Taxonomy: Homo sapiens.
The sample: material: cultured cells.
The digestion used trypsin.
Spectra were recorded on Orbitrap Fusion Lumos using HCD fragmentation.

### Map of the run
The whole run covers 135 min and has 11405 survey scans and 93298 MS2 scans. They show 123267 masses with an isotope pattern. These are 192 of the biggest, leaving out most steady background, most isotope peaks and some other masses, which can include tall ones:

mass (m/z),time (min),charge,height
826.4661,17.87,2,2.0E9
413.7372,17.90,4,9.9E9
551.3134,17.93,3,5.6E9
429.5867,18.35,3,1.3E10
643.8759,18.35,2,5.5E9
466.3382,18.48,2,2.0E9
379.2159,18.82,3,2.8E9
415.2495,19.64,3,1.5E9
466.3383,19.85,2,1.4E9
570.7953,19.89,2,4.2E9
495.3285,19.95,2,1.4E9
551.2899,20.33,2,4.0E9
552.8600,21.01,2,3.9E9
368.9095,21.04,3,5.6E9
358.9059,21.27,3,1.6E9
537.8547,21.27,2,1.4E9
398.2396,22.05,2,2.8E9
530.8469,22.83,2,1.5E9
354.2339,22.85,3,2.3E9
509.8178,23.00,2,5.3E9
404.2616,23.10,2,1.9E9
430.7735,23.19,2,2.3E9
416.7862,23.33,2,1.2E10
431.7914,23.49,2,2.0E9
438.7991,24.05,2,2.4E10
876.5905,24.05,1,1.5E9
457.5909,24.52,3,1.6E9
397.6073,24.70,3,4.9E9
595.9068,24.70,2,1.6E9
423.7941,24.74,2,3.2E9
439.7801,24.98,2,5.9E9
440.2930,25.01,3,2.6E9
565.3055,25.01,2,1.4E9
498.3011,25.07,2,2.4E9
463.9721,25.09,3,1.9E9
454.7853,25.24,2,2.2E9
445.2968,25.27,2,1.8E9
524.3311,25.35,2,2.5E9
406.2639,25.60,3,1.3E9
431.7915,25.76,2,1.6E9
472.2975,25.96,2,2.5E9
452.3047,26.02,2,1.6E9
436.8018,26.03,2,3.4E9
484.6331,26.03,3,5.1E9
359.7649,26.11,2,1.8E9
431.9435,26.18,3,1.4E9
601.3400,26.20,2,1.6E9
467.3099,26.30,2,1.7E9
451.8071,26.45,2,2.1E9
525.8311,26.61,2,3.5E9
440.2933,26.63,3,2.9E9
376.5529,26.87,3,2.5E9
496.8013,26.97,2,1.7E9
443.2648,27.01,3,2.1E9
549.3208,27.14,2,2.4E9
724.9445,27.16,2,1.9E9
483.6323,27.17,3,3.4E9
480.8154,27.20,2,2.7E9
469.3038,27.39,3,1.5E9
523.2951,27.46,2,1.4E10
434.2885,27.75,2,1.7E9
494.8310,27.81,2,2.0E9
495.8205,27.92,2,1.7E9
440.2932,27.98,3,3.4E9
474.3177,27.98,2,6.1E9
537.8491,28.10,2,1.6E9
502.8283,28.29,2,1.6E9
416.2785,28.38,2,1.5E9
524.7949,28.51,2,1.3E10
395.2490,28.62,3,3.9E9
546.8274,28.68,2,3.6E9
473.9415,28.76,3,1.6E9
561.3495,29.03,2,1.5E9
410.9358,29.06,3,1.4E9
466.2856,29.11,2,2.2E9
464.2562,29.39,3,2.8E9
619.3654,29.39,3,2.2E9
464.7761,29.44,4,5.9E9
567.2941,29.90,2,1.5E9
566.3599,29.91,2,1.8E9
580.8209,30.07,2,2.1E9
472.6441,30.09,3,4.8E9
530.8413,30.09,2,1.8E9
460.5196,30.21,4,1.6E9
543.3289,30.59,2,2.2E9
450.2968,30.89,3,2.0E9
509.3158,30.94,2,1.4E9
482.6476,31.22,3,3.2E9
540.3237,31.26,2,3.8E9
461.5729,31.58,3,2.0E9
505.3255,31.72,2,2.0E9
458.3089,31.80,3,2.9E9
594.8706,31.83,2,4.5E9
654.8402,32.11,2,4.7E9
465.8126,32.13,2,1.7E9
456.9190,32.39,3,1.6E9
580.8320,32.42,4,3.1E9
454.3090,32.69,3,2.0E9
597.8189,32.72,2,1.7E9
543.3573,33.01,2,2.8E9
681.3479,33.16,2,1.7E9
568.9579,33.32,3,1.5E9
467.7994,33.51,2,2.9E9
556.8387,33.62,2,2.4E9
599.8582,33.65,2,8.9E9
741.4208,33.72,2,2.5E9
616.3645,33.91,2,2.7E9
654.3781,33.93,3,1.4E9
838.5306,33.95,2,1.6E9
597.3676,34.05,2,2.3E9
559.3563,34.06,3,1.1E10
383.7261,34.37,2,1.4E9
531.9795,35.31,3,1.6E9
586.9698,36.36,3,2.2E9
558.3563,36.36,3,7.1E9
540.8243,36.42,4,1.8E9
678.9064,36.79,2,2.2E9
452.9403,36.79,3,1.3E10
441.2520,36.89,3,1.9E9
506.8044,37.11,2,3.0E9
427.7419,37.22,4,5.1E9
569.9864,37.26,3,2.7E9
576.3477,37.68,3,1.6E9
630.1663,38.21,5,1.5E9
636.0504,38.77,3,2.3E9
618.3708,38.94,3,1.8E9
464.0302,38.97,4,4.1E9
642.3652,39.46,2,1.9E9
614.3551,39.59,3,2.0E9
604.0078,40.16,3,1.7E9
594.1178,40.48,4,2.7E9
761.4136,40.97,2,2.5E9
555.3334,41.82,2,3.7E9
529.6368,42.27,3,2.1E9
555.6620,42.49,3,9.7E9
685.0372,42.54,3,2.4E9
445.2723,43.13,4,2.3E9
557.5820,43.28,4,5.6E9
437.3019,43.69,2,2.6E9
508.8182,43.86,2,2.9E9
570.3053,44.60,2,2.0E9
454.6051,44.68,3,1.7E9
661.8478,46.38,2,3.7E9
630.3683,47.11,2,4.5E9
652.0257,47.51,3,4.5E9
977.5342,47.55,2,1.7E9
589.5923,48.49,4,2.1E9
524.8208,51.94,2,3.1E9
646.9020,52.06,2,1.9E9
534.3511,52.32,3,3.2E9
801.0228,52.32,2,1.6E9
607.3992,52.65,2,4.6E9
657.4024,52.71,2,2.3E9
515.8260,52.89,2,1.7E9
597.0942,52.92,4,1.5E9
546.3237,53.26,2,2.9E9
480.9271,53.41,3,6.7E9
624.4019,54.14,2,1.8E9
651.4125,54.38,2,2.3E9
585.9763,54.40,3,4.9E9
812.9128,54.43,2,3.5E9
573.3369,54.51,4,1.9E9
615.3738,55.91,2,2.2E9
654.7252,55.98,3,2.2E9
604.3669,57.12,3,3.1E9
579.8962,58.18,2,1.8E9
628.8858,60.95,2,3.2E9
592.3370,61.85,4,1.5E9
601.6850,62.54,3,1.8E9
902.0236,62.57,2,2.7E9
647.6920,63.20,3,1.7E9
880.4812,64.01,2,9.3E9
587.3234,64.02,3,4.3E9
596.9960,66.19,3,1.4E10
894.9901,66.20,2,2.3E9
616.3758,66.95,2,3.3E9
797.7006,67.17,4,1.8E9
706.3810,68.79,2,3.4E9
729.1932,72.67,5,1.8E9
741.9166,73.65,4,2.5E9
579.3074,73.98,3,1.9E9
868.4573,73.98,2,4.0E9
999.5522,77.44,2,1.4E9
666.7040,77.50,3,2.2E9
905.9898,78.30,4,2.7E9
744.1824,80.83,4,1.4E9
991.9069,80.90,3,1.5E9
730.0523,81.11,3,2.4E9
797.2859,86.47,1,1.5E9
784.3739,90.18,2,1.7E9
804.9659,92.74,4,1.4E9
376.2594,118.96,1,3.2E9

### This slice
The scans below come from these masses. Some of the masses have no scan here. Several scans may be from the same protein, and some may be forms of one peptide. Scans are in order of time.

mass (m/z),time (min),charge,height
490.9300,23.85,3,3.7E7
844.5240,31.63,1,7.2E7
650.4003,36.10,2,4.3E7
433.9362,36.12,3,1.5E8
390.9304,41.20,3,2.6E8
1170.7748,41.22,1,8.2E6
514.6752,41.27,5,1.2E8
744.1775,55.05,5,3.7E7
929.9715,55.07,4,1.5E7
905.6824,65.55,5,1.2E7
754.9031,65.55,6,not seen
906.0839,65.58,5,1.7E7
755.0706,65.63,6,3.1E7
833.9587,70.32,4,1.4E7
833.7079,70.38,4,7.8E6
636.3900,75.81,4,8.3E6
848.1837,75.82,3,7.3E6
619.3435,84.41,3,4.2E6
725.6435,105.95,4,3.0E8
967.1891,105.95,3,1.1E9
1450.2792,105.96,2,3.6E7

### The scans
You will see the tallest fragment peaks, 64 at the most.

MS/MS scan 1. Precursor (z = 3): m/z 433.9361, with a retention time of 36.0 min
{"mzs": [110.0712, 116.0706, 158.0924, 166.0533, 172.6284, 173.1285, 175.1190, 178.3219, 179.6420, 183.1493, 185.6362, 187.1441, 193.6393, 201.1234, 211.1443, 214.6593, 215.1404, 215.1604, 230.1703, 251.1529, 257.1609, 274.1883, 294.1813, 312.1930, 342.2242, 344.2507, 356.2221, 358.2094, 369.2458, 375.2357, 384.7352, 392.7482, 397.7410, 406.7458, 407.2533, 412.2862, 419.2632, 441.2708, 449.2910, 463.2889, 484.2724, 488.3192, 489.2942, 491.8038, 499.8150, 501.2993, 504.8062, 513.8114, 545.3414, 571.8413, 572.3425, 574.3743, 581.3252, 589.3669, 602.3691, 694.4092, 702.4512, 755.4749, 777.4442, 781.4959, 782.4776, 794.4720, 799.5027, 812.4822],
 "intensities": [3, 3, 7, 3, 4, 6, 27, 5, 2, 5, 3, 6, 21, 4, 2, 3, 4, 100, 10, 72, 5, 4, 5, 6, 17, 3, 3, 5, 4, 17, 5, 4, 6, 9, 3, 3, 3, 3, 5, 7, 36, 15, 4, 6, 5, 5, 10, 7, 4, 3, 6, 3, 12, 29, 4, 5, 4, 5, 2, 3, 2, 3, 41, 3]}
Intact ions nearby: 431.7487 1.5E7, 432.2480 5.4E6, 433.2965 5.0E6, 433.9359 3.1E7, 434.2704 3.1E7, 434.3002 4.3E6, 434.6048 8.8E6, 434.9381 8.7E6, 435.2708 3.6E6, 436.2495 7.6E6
Fragment assignments: 175.12: y_1 +R, 274.19: y_2 +V, 375.24: y_3 +T, 488.32: y_4 +I, 589.37: y_5 +T, 702.45: y_6 +L, 799.50: y_7 +P, 193.64: b_1²⁺ +[TMT6plex]-R, 501.30: b_2 +D, 251.15: b_2²⁺, 356.22: b_4²⁺ +PL, 812.48: b_5 +T, 406.75: b_5²⁺, 463.29: b_6²⁺ +I, 513.81: b_7²⁺ +T, 158.09: y_1-NH3, 257.16: y_2-NH3, 358.21: y_3-NH3, 572.34: y_5-NH3, 781.50: y_7-H2O, 782.48: y_7-NH3, 484.27: b_2-NH3, 581.33: b_3-NH3, 694.41: b_4-NH3, 794.47: b_5-H2O, 397.74: b_5-H2O²⁺, 504.81: b_7-H2O²⁺, 173.13: TV-CO internal, 183.15: PL-CO internal, 187.14: LT-CO internal, 201.12: TV internal, 211.14: PL internal, 215.14: LT internal, 294.18: PLT-H2O internal, 312.19: PLT internal, 230.17: whole tag
Proposed sequence: [TMT6plex]-RDPLTITVR (prob. 99%)
Protein: Complement C3 (C3, Q2UVX4, Bos taurus), a common contaminant

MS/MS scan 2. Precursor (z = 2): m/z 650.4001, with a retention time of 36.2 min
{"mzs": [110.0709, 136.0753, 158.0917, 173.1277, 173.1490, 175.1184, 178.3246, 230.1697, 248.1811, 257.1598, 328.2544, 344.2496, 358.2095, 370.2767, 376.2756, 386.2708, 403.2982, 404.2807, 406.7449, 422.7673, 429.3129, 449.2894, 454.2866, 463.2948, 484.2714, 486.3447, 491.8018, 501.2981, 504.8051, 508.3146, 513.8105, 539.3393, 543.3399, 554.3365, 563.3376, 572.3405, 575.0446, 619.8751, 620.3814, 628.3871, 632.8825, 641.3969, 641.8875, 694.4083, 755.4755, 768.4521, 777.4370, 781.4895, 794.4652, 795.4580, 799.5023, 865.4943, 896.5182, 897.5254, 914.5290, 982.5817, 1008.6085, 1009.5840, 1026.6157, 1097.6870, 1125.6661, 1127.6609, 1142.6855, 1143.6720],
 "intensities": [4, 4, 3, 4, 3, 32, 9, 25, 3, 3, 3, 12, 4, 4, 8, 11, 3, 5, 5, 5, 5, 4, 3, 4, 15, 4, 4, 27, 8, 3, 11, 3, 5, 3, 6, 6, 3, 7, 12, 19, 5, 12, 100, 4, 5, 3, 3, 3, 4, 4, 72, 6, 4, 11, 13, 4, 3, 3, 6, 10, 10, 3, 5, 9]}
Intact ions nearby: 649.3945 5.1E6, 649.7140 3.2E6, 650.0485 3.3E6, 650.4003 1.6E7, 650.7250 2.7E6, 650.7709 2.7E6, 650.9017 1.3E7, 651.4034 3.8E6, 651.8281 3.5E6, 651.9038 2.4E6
The same neutral mass as scan 1, at another charge and at about the same time. Recurring here: scan 1's b_2, b_5²⁺, b_7²⁺, y_1 and y_7.
Fragment assignments: 175.12: y_1 +R, 799.50: y_7, 914.53: y_8 +D, 386.27: b_1 +[TMT6plex]-R, 501.30: b_2 +D, 406.74: b_5²⁺ +PLT, 1026.62: b_7 +IT, 513.81: b_7²⁺, 158.09: y_1-NH3, 257.16: y_2-NH3, 358.21: y_3-NH3, 572.34: y_5-NH3, 781.49: y_7-H2O, 896.52: y_8-H2O, 484.27: b_2-NH3, 694.41: b_4-NH3, 794.47: b_5-H2O, 795.46: b_5-NH3, 1008.61: b_7-H2O, 1009.58: b_7-NH3, 504.81: b_7-H2O²⁺, 554.34: b_8-H2O²⁺, 641.40: precursor-H2O²⁺, 641.89: precursor-NH3²⁺, 230.17: whole tag
Proposed sequence: [TMT6plex]-RDPLTITVR (prob. 99%)
Protein: Complement C3 (C3, Q2UVX4, Bos taurus), a common contaminant

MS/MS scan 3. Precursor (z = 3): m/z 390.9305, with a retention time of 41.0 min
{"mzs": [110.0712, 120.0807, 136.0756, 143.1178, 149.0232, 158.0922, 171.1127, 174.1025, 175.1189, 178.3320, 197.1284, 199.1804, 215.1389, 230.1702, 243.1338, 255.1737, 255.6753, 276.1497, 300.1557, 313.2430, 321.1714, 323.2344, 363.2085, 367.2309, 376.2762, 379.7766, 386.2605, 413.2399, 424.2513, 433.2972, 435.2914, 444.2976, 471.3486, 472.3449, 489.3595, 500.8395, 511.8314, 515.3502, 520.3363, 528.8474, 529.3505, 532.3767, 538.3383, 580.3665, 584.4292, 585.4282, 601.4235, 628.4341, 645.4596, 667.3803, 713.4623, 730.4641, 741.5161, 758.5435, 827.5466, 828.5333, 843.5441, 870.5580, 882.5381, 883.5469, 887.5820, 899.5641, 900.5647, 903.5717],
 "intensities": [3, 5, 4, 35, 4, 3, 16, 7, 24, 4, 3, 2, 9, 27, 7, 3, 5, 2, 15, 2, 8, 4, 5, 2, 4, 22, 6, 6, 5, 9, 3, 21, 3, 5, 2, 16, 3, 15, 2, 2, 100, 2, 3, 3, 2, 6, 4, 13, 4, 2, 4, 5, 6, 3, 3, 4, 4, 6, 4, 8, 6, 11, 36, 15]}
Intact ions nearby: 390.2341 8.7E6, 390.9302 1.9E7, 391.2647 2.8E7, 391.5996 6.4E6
Fragment assignments: 376.28: y_1 +K[TMT6plex], 532.38: y_2 +R, 645.46: y_3 +L, 323.23: y_3²⁺, 758.54: y_4 +I, 379.78: y_4²⁺, 413.24: b_4, 515.35: y_2-NH3, 628.43: y_3-NH3, 741.52: y_4-NH3, 230.17: whole tag
Proposed sequence: [Acetyl]-GLLSILRK[TMT6plex] (prob. 90%)
Protein: ADP-ribosylation factor-like protein 3 (ARL3, P36405)

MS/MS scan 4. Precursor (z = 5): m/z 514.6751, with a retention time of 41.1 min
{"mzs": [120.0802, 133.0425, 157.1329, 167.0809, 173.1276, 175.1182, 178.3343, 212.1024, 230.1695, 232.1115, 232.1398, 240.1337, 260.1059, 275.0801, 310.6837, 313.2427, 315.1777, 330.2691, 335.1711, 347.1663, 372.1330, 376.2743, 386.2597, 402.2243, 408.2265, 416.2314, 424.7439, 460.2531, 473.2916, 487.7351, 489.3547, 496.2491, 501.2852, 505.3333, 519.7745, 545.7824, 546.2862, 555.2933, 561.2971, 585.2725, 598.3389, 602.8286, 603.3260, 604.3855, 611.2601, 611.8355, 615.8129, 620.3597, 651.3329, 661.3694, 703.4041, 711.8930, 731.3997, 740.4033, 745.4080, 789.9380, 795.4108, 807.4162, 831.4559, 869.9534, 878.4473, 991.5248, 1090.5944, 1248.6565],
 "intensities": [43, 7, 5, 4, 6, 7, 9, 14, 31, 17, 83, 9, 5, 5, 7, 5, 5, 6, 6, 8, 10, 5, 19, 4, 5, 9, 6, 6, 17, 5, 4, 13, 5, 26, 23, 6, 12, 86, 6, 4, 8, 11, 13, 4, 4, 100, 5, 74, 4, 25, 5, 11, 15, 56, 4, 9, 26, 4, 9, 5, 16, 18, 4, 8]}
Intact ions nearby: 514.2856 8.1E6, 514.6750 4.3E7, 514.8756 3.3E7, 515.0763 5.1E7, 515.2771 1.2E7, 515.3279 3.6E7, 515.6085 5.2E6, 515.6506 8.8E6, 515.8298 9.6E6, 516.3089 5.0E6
Fragment assignments: -
Proposed sequence: unknown

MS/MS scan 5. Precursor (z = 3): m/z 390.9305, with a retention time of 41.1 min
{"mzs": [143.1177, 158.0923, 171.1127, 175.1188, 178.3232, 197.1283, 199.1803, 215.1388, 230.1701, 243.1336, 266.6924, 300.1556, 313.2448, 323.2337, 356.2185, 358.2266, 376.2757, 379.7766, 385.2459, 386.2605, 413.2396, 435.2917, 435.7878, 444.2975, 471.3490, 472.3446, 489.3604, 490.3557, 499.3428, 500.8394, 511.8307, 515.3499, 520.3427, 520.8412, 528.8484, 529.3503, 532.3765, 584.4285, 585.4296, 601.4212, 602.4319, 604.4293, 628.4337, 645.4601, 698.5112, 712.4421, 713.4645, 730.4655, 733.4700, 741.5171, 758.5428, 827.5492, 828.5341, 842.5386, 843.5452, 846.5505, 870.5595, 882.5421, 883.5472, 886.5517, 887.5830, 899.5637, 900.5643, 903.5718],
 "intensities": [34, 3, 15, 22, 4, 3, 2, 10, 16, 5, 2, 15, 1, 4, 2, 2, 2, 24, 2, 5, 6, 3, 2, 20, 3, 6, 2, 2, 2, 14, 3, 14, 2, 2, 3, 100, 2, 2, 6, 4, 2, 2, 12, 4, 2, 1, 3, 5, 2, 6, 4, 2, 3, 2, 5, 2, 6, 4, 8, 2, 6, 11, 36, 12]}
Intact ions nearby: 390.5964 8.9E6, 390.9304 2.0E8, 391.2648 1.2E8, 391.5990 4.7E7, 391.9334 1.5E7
The same precursor as scan 3 and at about the same time. Shared peaks include scan 3's b_4, y_1, y_2, y_3, y_3²⁺, y_4 and y_4²⁺.
Fragment assignments: 376.28: y_1 +K[TMT6plex], 532.38: y_2 +R, 266.69: y_2²⁺, 645.46: y_3 +L, 323.23: y_3²⁺, 758.54: y_4 +I, 379.78: y_4²⁺, 413.24: b_4, 515.35: y_2-NH3, 628.43: y_3-NH3, 741.52: y_4-NH3, 385.25: a_4, 230.17: whole tag
Proposed sequence: [Acetyl]-GLLSILRK[TMT6plex] (prob. 95%)
Protein: ADP-ribosylation factor-like protein 3 (ARL3, P36405)

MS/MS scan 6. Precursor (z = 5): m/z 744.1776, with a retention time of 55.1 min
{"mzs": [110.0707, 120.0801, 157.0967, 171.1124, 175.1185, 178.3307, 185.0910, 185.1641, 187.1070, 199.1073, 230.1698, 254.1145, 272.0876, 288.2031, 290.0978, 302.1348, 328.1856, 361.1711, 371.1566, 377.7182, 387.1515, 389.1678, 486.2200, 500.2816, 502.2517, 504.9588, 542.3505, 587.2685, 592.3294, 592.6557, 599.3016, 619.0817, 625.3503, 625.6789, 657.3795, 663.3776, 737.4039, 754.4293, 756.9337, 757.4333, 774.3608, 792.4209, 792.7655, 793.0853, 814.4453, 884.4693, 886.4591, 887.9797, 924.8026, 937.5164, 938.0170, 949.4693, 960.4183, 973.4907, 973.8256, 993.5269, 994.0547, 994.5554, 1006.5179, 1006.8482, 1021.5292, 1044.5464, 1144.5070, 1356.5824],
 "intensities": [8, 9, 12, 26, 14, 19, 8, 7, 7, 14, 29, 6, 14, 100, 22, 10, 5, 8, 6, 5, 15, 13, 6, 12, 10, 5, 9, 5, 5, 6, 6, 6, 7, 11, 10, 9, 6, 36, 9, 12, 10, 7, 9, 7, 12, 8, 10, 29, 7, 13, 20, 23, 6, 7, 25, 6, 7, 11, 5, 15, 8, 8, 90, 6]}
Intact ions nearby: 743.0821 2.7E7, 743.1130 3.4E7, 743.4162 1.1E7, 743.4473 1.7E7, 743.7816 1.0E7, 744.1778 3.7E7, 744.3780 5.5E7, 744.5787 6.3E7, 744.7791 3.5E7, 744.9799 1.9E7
Fragment assignments: 175.12: y_1 +R, 288.20: y_2 +L, 500.28: y_4 +PD, 774.36: y_6 +C[Carbamidomethyl]N, 960.42: y_8 +GE, 1144.51: y_10 +PS, 1356.58: y_12 +PD, 949.47: y_15²⁺ +PSK[TMT6plex], 973.49: y_21³⁺, 1006.52: y_22³⁺ +V, 199.11: b_2 +TP, 587.27: b_6, 993.53: b_16-H2O²⁺, 171.11: a_2, 272.09: SSD-H2O internal, 290.10: SSD internal, 302.13: SDV internal, 328.19: DVL internal, 371.16: PSGE internal, 387.15: PSSD internal, 389.17: SSDV internal, 486.22: PSSDV internal, 542.35: PSK[TMT6plex] internal, 599.30: PSSDVL internal, 657.38: SK[TMT6plex]PD internal, 737.40: DYTK[TMT6plex] internal, 754.43: PSK[TMT6plex]PD internal, 110.07: imm(H), 120.08: imm(F), 230.17: whole tag, 1006.85: y_22³⁺ M+1
Proposed sequence: TPSSDVLVFDYTK[TMT6plex]HPSK[TMT6plex]PDPSGEC[Carbamidomethyl]NPDLR (prob. 90%)
Protein: Histone-binding protein RBBP4 (RBBP4, Q09028)

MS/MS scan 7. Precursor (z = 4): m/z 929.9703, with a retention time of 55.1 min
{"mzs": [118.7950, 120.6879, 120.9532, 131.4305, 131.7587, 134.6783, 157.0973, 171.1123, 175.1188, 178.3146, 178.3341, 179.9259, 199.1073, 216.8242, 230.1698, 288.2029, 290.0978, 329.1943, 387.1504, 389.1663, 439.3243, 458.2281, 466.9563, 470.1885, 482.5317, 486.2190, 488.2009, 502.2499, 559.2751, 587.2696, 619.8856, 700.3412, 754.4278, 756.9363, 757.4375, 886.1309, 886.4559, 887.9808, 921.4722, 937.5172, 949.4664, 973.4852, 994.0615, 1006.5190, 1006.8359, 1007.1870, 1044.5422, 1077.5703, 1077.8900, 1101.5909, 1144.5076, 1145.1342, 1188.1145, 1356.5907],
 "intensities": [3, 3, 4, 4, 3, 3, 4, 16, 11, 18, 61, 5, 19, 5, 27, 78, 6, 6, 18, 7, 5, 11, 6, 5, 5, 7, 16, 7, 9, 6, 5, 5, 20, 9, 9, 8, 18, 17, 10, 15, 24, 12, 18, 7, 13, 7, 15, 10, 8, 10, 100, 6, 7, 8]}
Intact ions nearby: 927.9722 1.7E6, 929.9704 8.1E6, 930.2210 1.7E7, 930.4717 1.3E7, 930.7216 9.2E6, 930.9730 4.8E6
Same neutral mass as scan 6, in a different charge state and at about the same time. The peaks in common include scan 6's b_6, y_1, y_2, y_10, y_12, y_15²⁺, y_21³⁺ and y_22³⁺.
Fragment assignments: 175.12: y_1 +R, 288.20: y_2 +L, 1144.51: y_10, 1356.59: y_12 +PD, 949.47: y_15²⁺ +PSK[TMT6plex], 886.13: y_19³⁺, 973.49: y_21³⁺ +FD, 1006.52: y_22³⁺ +V, 199.11: b_2 +TP, 488.20: b_5 +SSD, 587.27: b_6 +V, 700.34: b_7 +L, 1188.11: y_17-NH3²⁺, 470.19: b_5-H2O, 171.11: a_2, 559.28: a_6, 290.10: SSD internal, 387.15: PSSD internal, 389.17: SSDV internal, 486.22: PSSDV internal, 754.43: PSK[TMT6plex]PD internal, 230.17: whole tag
Proposed sequence: TPSSDVLVFDYTK[TMT6plex]HPSK[TMT6plex]PDPSGEC[Carbamidomethyl]NPDLR (prob. 90%)
Protein: Histone-binding protein RBBP4 (RBBP4, Q09028)

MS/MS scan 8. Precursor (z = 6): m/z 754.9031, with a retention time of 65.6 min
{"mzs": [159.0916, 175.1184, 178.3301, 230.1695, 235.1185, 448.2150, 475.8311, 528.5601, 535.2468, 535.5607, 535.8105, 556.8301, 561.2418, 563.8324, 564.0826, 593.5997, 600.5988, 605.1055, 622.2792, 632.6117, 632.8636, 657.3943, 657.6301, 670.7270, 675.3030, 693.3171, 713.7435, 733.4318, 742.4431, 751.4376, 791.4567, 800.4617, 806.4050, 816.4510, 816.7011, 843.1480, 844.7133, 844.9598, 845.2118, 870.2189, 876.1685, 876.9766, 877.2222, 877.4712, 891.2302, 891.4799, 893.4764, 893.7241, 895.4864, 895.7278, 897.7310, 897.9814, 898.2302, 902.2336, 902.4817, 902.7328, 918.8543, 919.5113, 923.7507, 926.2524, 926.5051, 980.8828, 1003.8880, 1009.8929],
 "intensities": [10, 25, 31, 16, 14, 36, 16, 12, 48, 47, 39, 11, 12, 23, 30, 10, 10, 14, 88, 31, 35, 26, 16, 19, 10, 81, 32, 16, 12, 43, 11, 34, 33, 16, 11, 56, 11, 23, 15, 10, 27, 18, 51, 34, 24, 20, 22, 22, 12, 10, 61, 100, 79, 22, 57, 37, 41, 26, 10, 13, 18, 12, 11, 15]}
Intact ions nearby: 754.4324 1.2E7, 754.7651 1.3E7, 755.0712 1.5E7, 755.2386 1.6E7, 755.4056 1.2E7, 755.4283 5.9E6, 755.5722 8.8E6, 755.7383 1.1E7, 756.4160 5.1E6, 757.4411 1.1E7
Fragment assignments: 175.12: y_1 +R, 448.22: y_4 +GTD, 535.25: y_5 +S, 622.28: y_6 +S, 693.32: y_7 +A, 806.41: y_8 +L, 475.83: b_4²⁺, 670.73: b_11³⁺, 713.74: b_12³⁺ +E, 751.44: b_13³⁺ +I, 800.46: b_14³⁺ +F, 843.15: b_15³⁺ +Q, 876.17: b_16³⁺ +V, 918.85: b_17³⁺ +Q, 980.88: b_18³⁺ +W, 1009.89: b_19³⁺ +S, 675.30: y_7-H2O, 159.09: imm(W), 230.17: whole tag
Proposed sequence: [TMT6plex]-LK[TMT6plex]LHSFESHK[TMT6plex]DEIFQVQWSPHNETILASSGTDR (prob. 99%)
Protein: Histone-binding protein RBBP4 (RBBP4, Q09028)

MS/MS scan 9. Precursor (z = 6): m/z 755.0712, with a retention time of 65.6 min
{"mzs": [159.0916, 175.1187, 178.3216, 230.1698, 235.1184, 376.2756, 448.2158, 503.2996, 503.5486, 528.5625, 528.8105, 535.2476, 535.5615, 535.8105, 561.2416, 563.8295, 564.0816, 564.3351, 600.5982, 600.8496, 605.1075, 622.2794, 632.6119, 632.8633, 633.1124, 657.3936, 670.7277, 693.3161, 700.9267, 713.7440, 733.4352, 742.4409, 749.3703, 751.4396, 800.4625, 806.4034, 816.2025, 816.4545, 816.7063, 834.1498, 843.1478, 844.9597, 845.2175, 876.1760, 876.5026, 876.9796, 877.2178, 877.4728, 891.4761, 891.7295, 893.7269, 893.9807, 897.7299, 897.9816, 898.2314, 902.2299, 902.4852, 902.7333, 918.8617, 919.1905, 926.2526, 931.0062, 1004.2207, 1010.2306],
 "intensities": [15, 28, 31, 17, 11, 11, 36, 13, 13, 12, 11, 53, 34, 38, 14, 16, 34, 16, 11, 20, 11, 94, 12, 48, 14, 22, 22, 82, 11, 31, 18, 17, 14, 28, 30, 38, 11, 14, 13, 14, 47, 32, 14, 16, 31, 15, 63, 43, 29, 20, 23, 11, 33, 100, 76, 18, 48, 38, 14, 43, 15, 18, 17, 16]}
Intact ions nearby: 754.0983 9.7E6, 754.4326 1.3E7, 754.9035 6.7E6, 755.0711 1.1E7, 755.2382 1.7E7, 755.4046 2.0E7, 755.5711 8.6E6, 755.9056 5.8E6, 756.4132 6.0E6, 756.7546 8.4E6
Fragment assignments: 175.12: y_1 +R, 448.22: y_4 +GTD, 535.25: y_5 +S, 622.28: y_6 +S, 693.32: y_7 +A, 806.40: y_8 +L, 749.37: y_14²⁺, 700.93: b_8²⁺, 670.73: b_11³⁺ +HK[TMT6plex]D, 713.74: b_12³⁺ +E, 751.44: b_13³⁺ +I, 800.46: b_14³⁺ +F, 843.15: b_15³⁺ +Q, 876.18: b_16³⁺ +V, 918.86: b_17³⁺ +Q, 159.09: imm(W), 230.17: whole tag, 876.50: b_16³⁺ M+1, 919.19: b_17³⁺ M+1
Proposed sequence: [TMT6plex]-LK[TMT6plex]LHSFESHK[TMT6plex]DEIFQVQWSPHNETILASSGTDR via the M+1 peak (prob. 98%)
Protein: Histone-binding protein RBBP4 (RBBP4, Q09028)

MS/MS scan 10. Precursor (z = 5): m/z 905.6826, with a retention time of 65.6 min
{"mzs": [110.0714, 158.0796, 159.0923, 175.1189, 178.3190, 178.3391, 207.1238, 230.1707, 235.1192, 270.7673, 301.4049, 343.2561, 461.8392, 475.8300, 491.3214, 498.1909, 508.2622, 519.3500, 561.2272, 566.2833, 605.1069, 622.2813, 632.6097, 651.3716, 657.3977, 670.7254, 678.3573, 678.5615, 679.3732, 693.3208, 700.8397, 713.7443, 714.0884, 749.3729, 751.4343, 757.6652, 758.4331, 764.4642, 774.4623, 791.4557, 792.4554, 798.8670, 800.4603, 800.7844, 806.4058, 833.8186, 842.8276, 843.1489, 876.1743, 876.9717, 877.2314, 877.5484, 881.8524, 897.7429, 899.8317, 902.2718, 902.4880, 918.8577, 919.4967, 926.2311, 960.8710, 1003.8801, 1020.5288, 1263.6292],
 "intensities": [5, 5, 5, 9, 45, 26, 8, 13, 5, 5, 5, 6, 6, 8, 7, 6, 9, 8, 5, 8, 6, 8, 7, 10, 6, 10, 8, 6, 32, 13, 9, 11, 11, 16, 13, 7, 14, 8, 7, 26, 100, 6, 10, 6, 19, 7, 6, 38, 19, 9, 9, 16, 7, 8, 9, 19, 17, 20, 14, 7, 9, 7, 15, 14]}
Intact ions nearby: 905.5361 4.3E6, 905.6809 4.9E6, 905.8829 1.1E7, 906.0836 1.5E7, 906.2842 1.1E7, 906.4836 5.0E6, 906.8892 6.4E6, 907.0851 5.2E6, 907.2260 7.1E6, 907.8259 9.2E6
The same neutral mass as scan 8, in a different charge state and at about the same time. Shared peaks include that scan's b_14³⁺, b_15³⁺, b_16³⁺, b_17³⁺, y_1, y_6, y_7 and y_8.
Fragment assignments: 175.12: y_1 +R, 622.28: y_6, 693.32: y_7 +A, 806.41: y_8 +L, 919.50: y_9 +I, 1020.53: y_10 +T, 1263.63: y_12 +NE, 700.84: y_13²⁺ +H, 749.37: y_14²⁺ +P, 343.26: b_1 +[TMT6plex]-L, 475.83: b_4²⁺ +K[TMT6plex]LH, 519.35: b_5²⁺ +S, 657.40: b_7²⁺ +FE, 670.73: b_11³⁺, 713.74: b_12³⁺ +E, 751.43: b_13³⁺ +I, 800.46: b_14³⁺ +F, 843.15: b_15³⁺ +Q, 876.17: b_16³⁺ +V, 918.86: b_17³⁺ +Q, 566.28: y_11-H2O²⁺, 902.27: precursor-NH3⁵⁺, 110.07: imm(H), 159.09: imm(W), 230.17: whole tag
Proposed sequence: [TMT6plex]-LK[TMT6plex]LHSFESHK[TMT6plex]DEIFQVQWSPHNETILASSGTDR (prob. 99%)
Protein: Histone-binding protein RBBP4 (RBBP4, Q09028)

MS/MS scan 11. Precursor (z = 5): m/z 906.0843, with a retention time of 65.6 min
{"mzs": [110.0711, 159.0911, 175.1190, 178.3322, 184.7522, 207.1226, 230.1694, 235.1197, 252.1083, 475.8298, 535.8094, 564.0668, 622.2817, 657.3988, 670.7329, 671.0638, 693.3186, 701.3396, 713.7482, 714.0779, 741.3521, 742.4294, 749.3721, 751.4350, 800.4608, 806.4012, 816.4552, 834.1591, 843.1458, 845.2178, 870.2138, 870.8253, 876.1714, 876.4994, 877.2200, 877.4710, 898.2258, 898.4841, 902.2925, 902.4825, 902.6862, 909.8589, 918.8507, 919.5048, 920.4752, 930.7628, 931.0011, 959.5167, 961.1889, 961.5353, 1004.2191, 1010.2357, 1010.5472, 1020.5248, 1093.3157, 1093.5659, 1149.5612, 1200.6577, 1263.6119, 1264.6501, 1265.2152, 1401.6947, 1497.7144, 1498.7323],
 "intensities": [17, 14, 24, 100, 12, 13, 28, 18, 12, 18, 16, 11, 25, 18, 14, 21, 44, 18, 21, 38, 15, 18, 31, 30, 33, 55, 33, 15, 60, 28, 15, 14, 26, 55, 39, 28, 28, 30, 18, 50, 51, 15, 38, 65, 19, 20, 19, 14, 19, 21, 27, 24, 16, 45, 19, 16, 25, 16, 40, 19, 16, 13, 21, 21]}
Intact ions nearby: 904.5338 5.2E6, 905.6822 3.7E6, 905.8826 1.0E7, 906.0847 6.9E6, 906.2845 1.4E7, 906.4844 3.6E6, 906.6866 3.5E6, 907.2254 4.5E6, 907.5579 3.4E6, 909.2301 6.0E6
Fragment assignments: 175.12: y_1 +R, 622.28: y_6, 693.32: y_7 +A, 806.40: y_8 +L, 1020.52: y_10 +TI, 1149.56: y_11 +E, 1263.61: y_12 +N, 1497.71: y_14 +PH, 749.37: y_14²⁺, 475.83: b_4²⁺, 657.40: b_7²⁺ +SFE, 670.73: b_11³⁺, 713.75: b_12³⁺ +E, 751.44: b_13³⁺ +I, 800.46: b_14³⁺ +F, 843.15: b_15³⁺ +Q, 876.17: b_16³⁺ +V, 918.85: b_17³⁺ +Q, 902.29: precursor-NH3⁵⁺, 110.07: imm(H), 159.09: imm(W), 230.17: whole tag, 671.06: b_11³⁺ M+1, 714.08: b_12³⁺ M+1, 876.50: b_16³⁺ M+1
Proposed sequence: [TMT6plex]-LK[TMT6plex]LHSFESHK[TMT6plex]DEIFQVQWSPHNETILASSGTDR via the M+2 peak (prob. 99%)
Protein: Histone-binding protein RBBP4 (RBBP4, Q09028)

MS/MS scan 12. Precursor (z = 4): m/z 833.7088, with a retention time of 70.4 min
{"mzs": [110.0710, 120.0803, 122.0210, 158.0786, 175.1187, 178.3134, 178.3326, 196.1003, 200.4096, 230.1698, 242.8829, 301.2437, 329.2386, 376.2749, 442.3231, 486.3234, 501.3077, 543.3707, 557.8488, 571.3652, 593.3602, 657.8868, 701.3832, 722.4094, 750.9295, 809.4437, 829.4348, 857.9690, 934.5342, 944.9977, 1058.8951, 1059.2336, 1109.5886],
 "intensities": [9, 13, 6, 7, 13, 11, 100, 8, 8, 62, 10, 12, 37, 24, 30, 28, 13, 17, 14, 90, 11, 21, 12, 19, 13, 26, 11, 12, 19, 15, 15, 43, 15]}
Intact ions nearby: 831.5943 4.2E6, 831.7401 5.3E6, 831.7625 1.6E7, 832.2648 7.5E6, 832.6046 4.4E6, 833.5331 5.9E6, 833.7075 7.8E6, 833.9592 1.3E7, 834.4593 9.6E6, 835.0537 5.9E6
Fragment assignments: 175.12: y_1 +R, 809.44: y_12²⁺, 945.00: y_15²⁺ +GVD, 1109.59: y_18²⁺ +AEE, 934.53: y_21³⁺ +K[TMT6plex]LI, 501.31: b_5²⁺, 557.85: b_6²⁺ +I, 593.36: b_7²⁺ +A, 657.89: b_8²⁺ +E, 722.41: b_9²⁺ +E, 750.93: b_10²⁺ +G, 857.97: b_12²⁺ +VD, 230.17: whole tag
Proposed sequence: [TMT6plex]-ADDK[TMT6plex]LIAEEGVDSLNVK[TMT6plex]ELQAAC[Carbamidomethyl]R (prob. 90%)
Protein: Mitochondrial proton/calcium exchanger protein (LETM1, O95202)

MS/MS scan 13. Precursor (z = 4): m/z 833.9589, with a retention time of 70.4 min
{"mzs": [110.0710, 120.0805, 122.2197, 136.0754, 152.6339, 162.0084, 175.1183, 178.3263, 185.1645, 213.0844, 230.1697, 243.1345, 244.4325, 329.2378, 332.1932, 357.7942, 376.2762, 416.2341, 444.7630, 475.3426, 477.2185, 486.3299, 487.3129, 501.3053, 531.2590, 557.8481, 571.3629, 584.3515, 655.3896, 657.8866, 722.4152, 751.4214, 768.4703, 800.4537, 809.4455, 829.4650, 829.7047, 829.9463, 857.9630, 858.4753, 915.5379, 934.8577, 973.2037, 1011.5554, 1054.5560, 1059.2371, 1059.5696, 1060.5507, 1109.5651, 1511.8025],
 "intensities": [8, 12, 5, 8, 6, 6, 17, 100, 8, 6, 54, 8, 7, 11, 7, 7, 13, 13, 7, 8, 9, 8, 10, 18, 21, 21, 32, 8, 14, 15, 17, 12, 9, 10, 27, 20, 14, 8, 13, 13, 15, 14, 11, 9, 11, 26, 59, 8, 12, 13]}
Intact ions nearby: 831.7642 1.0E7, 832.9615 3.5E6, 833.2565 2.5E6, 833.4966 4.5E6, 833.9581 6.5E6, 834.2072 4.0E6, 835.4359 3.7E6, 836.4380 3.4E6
Fragment assignments: 175.12: y_1 +R, 477.22: y_4 +AAC[Carbamidomethyl], 809.45: y_12²⁺, 1109.57: y_18²⁺, 416.23: b_2 +[TMT6plex]-AD, 531.26: b_3 +D, 444.76: b_4²⁺ +K[TMT6plex], 501.31: b_5²⁺ +L, 557.85: b_6²⁺ +I, 657.89: b_8²⁺ +AE, 722.42: b_9²⁺ +E, 800.45: b_11²⁺ +GV, 857.96: b_12²⁺ +D, 584.35: b_7-H2O²⁺, 829.47: precursor-NH3⁴⁺, 230.17: whole tag
Proposed sequence: [TMT6plex]-ADDK[TMT6plex]LIAEEGVDSLNVK[TMT6plex]ELQAAC[Carbamidomethyl]R via the M+1 peak (prob. 90%)
Protein: Mitochondrial proton/calcium exchanger protein (LETM1, O95202)

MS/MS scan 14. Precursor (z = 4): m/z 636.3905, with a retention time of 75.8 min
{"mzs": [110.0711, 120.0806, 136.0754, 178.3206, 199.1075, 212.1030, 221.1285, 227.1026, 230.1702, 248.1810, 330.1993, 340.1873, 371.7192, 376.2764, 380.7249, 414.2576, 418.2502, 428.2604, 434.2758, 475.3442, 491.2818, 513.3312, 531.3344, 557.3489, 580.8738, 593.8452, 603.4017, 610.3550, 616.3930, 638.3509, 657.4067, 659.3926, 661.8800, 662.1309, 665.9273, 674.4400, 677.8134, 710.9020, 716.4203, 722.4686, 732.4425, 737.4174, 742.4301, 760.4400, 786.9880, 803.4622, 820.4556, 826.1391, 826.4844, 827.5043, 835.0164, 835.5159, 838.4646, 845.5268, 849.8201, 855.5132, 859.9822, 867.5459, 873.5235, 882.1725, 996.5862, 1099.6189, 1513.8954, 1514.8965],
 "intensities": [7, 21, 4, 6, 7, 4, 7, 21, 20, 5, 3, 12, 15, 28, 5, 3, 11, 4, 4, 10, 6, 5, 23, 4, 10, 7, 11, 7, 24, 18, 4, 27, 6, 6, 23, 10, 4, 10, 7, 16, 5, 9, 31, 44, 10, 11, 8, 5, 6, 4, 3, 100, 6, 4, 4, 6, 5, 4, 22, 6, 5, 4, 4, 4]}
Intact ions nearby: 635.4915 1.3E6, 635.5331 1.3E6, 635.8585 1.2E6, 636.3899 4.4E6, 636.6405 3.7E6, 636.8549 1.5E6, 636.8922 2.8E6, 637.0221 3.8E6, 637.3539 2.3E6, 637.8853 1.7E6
Fragment assignments: 376.28: y_1 +K[TMT6plex], 475.34: y_2 +V, 603.40: y_3 +Q, 674.44: y_4 +A, 580.87: y_6²⁺ +K[TMT6plex]E, 616.39: y_7²⁺ +A, 665.93: y_8²⁺ +V, 722.47: y_9²⁺ +I, 786.99: y_10²⁺ +E, 835.52: y_11²⁺ +P, 557.35: y_11³⁺, 418.25: b_2 +[TMT6plex]-ST, 531.33: b_3 +L, 659.39: b_4 +Q, 760.44: b_5 +T, 873.52: b_6 +L, 1099.62: b_8 +PE, 657.41: y_4-NH3, 742.43: b_5-H2O, 855.51: b_6-H2O, 732.44: a_5, 845.53: a_6, 199.11: PE-CO internal, 227.10: PE internal, 340.19: LPE internal, 867.55: PEIVAK[TMT6plex] internal, 230.17: whole tag
Proposed sequence: [TMT6plex]-STLQTLPEIVAK[TMT6plex]EAQVK[TMT6plex] (prob. 99%)
Protein: Mitochondrial proton/calcium exchanger protein (LETM1, O95202)

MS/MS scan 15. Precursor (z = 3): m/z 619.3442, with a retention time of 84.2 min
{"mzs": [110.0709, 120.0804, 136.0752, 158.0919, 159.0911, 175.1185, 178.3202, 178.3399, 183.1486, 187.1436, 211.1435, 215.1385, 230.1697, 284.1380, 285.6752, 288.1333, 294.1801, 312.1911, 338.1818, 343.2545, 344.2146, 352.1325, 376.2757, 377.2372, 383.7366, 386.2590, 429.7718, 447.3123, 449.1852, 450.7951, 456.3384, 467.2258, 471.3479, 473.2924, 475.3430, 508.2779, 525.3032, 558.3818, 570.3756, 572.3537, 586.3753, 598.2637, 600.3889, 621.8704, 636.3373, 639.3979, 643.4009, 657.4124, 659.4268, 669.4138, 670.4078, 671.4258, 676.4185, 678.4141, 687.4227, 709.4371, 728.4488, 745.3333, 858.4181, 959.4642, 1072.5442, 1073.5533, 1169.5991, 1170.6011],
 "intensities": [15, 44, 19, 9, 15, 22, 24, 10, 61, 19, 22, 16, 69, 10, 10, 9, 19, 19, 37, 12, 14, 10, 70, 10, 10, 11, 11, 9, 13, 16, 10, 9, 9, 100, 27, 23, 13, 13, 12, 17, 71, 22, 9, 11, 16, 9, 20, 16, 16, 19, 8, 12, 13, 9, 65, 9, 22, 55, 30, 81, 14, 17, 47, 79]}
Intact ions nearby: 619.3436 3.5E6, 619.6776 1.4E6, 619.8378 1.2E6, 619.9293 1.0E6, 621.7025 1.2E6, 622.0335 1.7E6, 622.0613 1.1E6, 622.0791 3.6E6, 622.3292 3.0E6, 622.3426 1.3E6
Fragment assignments: 175.12: y_1 +R, 338.18: y_2 +Y, 467.23: y_3 +E, 598.26: y_4 +M, 745.33: y_5 +F, 858.42: y_6 +I, 959.46: y_7 +T, 1072.54: y_8 +I, 1169.60: y_9 +P, 473.29: b_2 +DK[TMT6plex], 586.38: b_3 +L, 687.42: b_4 +T, 344.21: b_4²⁺, 158.09: y_1-NH3, 669.41: b_4-H2O, 383.74: b_5-H2O²⁺, 558.38: a_3, 659.43: a_4, 183.15: PI-CO internal, 187.14: LT-CO internal, 211.14: PI internal, 215.14: LT internal, 294.18: LTP-H2O internal, 312.19: LTP internal, 471.35: K[TMT6plex]L internal, 120.08: imm(F), 136.08: imm(Y), 230.17: whole tag, 1073.55: y_8 M+1
Proposed sequence: DK[TMT6plex]LTPITIFMEYR (prob. 98%)
Protein: Integrin alpha-V (ITGAV, P06756)

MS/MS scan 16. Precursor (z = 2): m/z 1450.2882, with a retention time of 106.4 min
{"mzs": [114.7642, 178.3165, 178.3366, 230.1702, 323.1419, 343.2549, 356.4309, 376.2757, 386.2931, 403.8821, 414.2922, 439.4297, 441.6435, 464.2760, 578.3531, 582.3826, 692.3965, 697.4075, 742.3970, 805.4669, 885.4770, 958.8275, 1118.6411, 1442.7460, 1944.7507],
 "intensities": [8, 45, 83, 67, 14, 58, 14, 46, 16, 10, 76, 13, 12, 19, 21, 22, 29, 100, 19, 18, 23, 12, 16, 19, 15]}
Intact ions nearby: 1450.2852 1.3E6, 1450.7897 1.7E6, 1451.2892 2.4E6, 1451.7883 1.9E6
Fragment assignments: 376.28: y_1 +K[TMT6plex], 578.35: y_3 +AM, 692.40: y_4 +N, 1118.64: y_8, 343.25: b_1 +[TMT6plex]-L, 414.29: b_2 +A, 582.38: b_4 +PA, 697.41: b_5 +N[Deamidated], 885.48: b_7 +GM, 386.29: a_2, 230.17: whole tag
Proposed sequence: [TMT6plex]-LAPAN[Deamidated]GMPTGENVISVAELINAMK[TMT6plex] (prob. 90%)
Protein: Mitochondrial proton/calcium exchanger protein (LETM1, O95202)

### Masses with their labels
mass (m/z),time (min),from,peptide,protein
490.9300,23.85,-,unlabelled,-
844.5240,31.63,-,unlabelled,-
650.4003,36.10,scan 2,[TMT6plex]-RDPLTITVR,"C3 of Bos taurus, a contaminant"
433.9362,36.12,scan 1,[TMT6plex]-RDPLTITVR,"C3 of Bos taurus, a contaminant"
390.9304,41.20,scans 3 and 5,[Acetyl]-GLLSILRK[TMT6plex],ARL3
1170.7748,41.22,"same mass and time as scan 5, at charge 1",[Acetyl]-GLLSILRK[TMT6plex],ARL3
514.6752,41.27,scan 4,unlabelled,-
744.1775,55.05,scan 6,TPSSDVLVFDYTK[TMT6plex]HPSK[TMT6plex]PDPSGEC[Carbamidomethyl]NPDLR,RBBP4
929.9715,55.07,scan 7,TPSSDVLVFDYTK[TMT6plex]HPSK[TMT6plex]PDPSGEC[Carbamidomethyl]NPDLR,RBBP4
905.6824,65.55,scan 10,[TMT6plex]-LK[TMT6plex]LHSFESHK[TMT6plex]DEIFQVQWSPHNETILASSGTDR,RBBP4
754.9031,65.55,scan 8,[TMT6plex]-LK[TMT6plex]LHSFESHK[TMT6plex]DEIFQVQWSPHNETILASSGTDR,RBBP4
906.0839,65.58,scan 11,[TMT6plex]-LK[TMT6plex]LHSFESHK[TMT6plex]DEIFQVQWSPHNETILASSGTDR via the M+2 peak,RBBP4
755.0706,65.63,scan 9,[TMT6plex]-LK[TMT6plex]LHSFESHK[TMT6plex]DEIFQVQWSPHNETILASSGTDR via the M+1 peak,RBBP4
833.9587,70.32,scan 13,[TMT6plex]-ADDK[TMT6plex]LIAEEGVDSLNVK[TMT6plex]ELQAAC[Carbamidomethyl]R via the M+1 peak,LETM1
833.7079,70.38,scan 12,[TMT6plex]-ADDK[TMT6plex]LIAEEGVDSLNVK[TMT6plex]ELQAAC[Carbamidomethyl]R,LETM1
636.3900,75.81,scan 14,[TMT6plex]-STLQTLPEIVAK[TMT6plex]EAQVK[TMT6plex],LETM1
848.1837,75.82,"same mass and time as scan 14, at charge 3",[TMT6plex]-STLQTLPEIVAK[TMT6plex]EAQVK[TMT6plex],LETM1
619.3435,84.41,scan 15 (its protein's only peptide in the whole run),DK[TMT6plex]LTPITIFMEYR,ITGAV (rests on one peptide)
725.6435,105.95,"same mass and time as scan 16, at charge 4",[TMT6plex]-LAPAN[Deamidated]GMPTGENVISVAELINAMK[TMT6plex],LETM1
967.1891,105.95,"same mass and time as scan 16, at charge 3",[TMT6plex]-LAPAN[Deamidated]GMPTGENVISVAELINAMK[TMT6plex],LETM1
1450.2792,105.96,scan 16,[TMT6plex]-LAPAN[Deamidated]GMPTGENVISVAELINAMK[TMT6plex],LETM1

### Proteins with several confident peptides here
- Scans 6, 7, 8, 9, 10 and 11: 2 peptides of Histone-binding protein RBBP4 (RBBP4, Q09028). These scans cover residues 144-172 and 308-340 of its 425 residues.
- Scans 12, 13, 14 and 16: 3 peptides of Mitochondrial proton/calcium exchanger protein (LETM1, O95202). These scans cover residues 357-380, 435-451 and 635-658 of its 739 residues.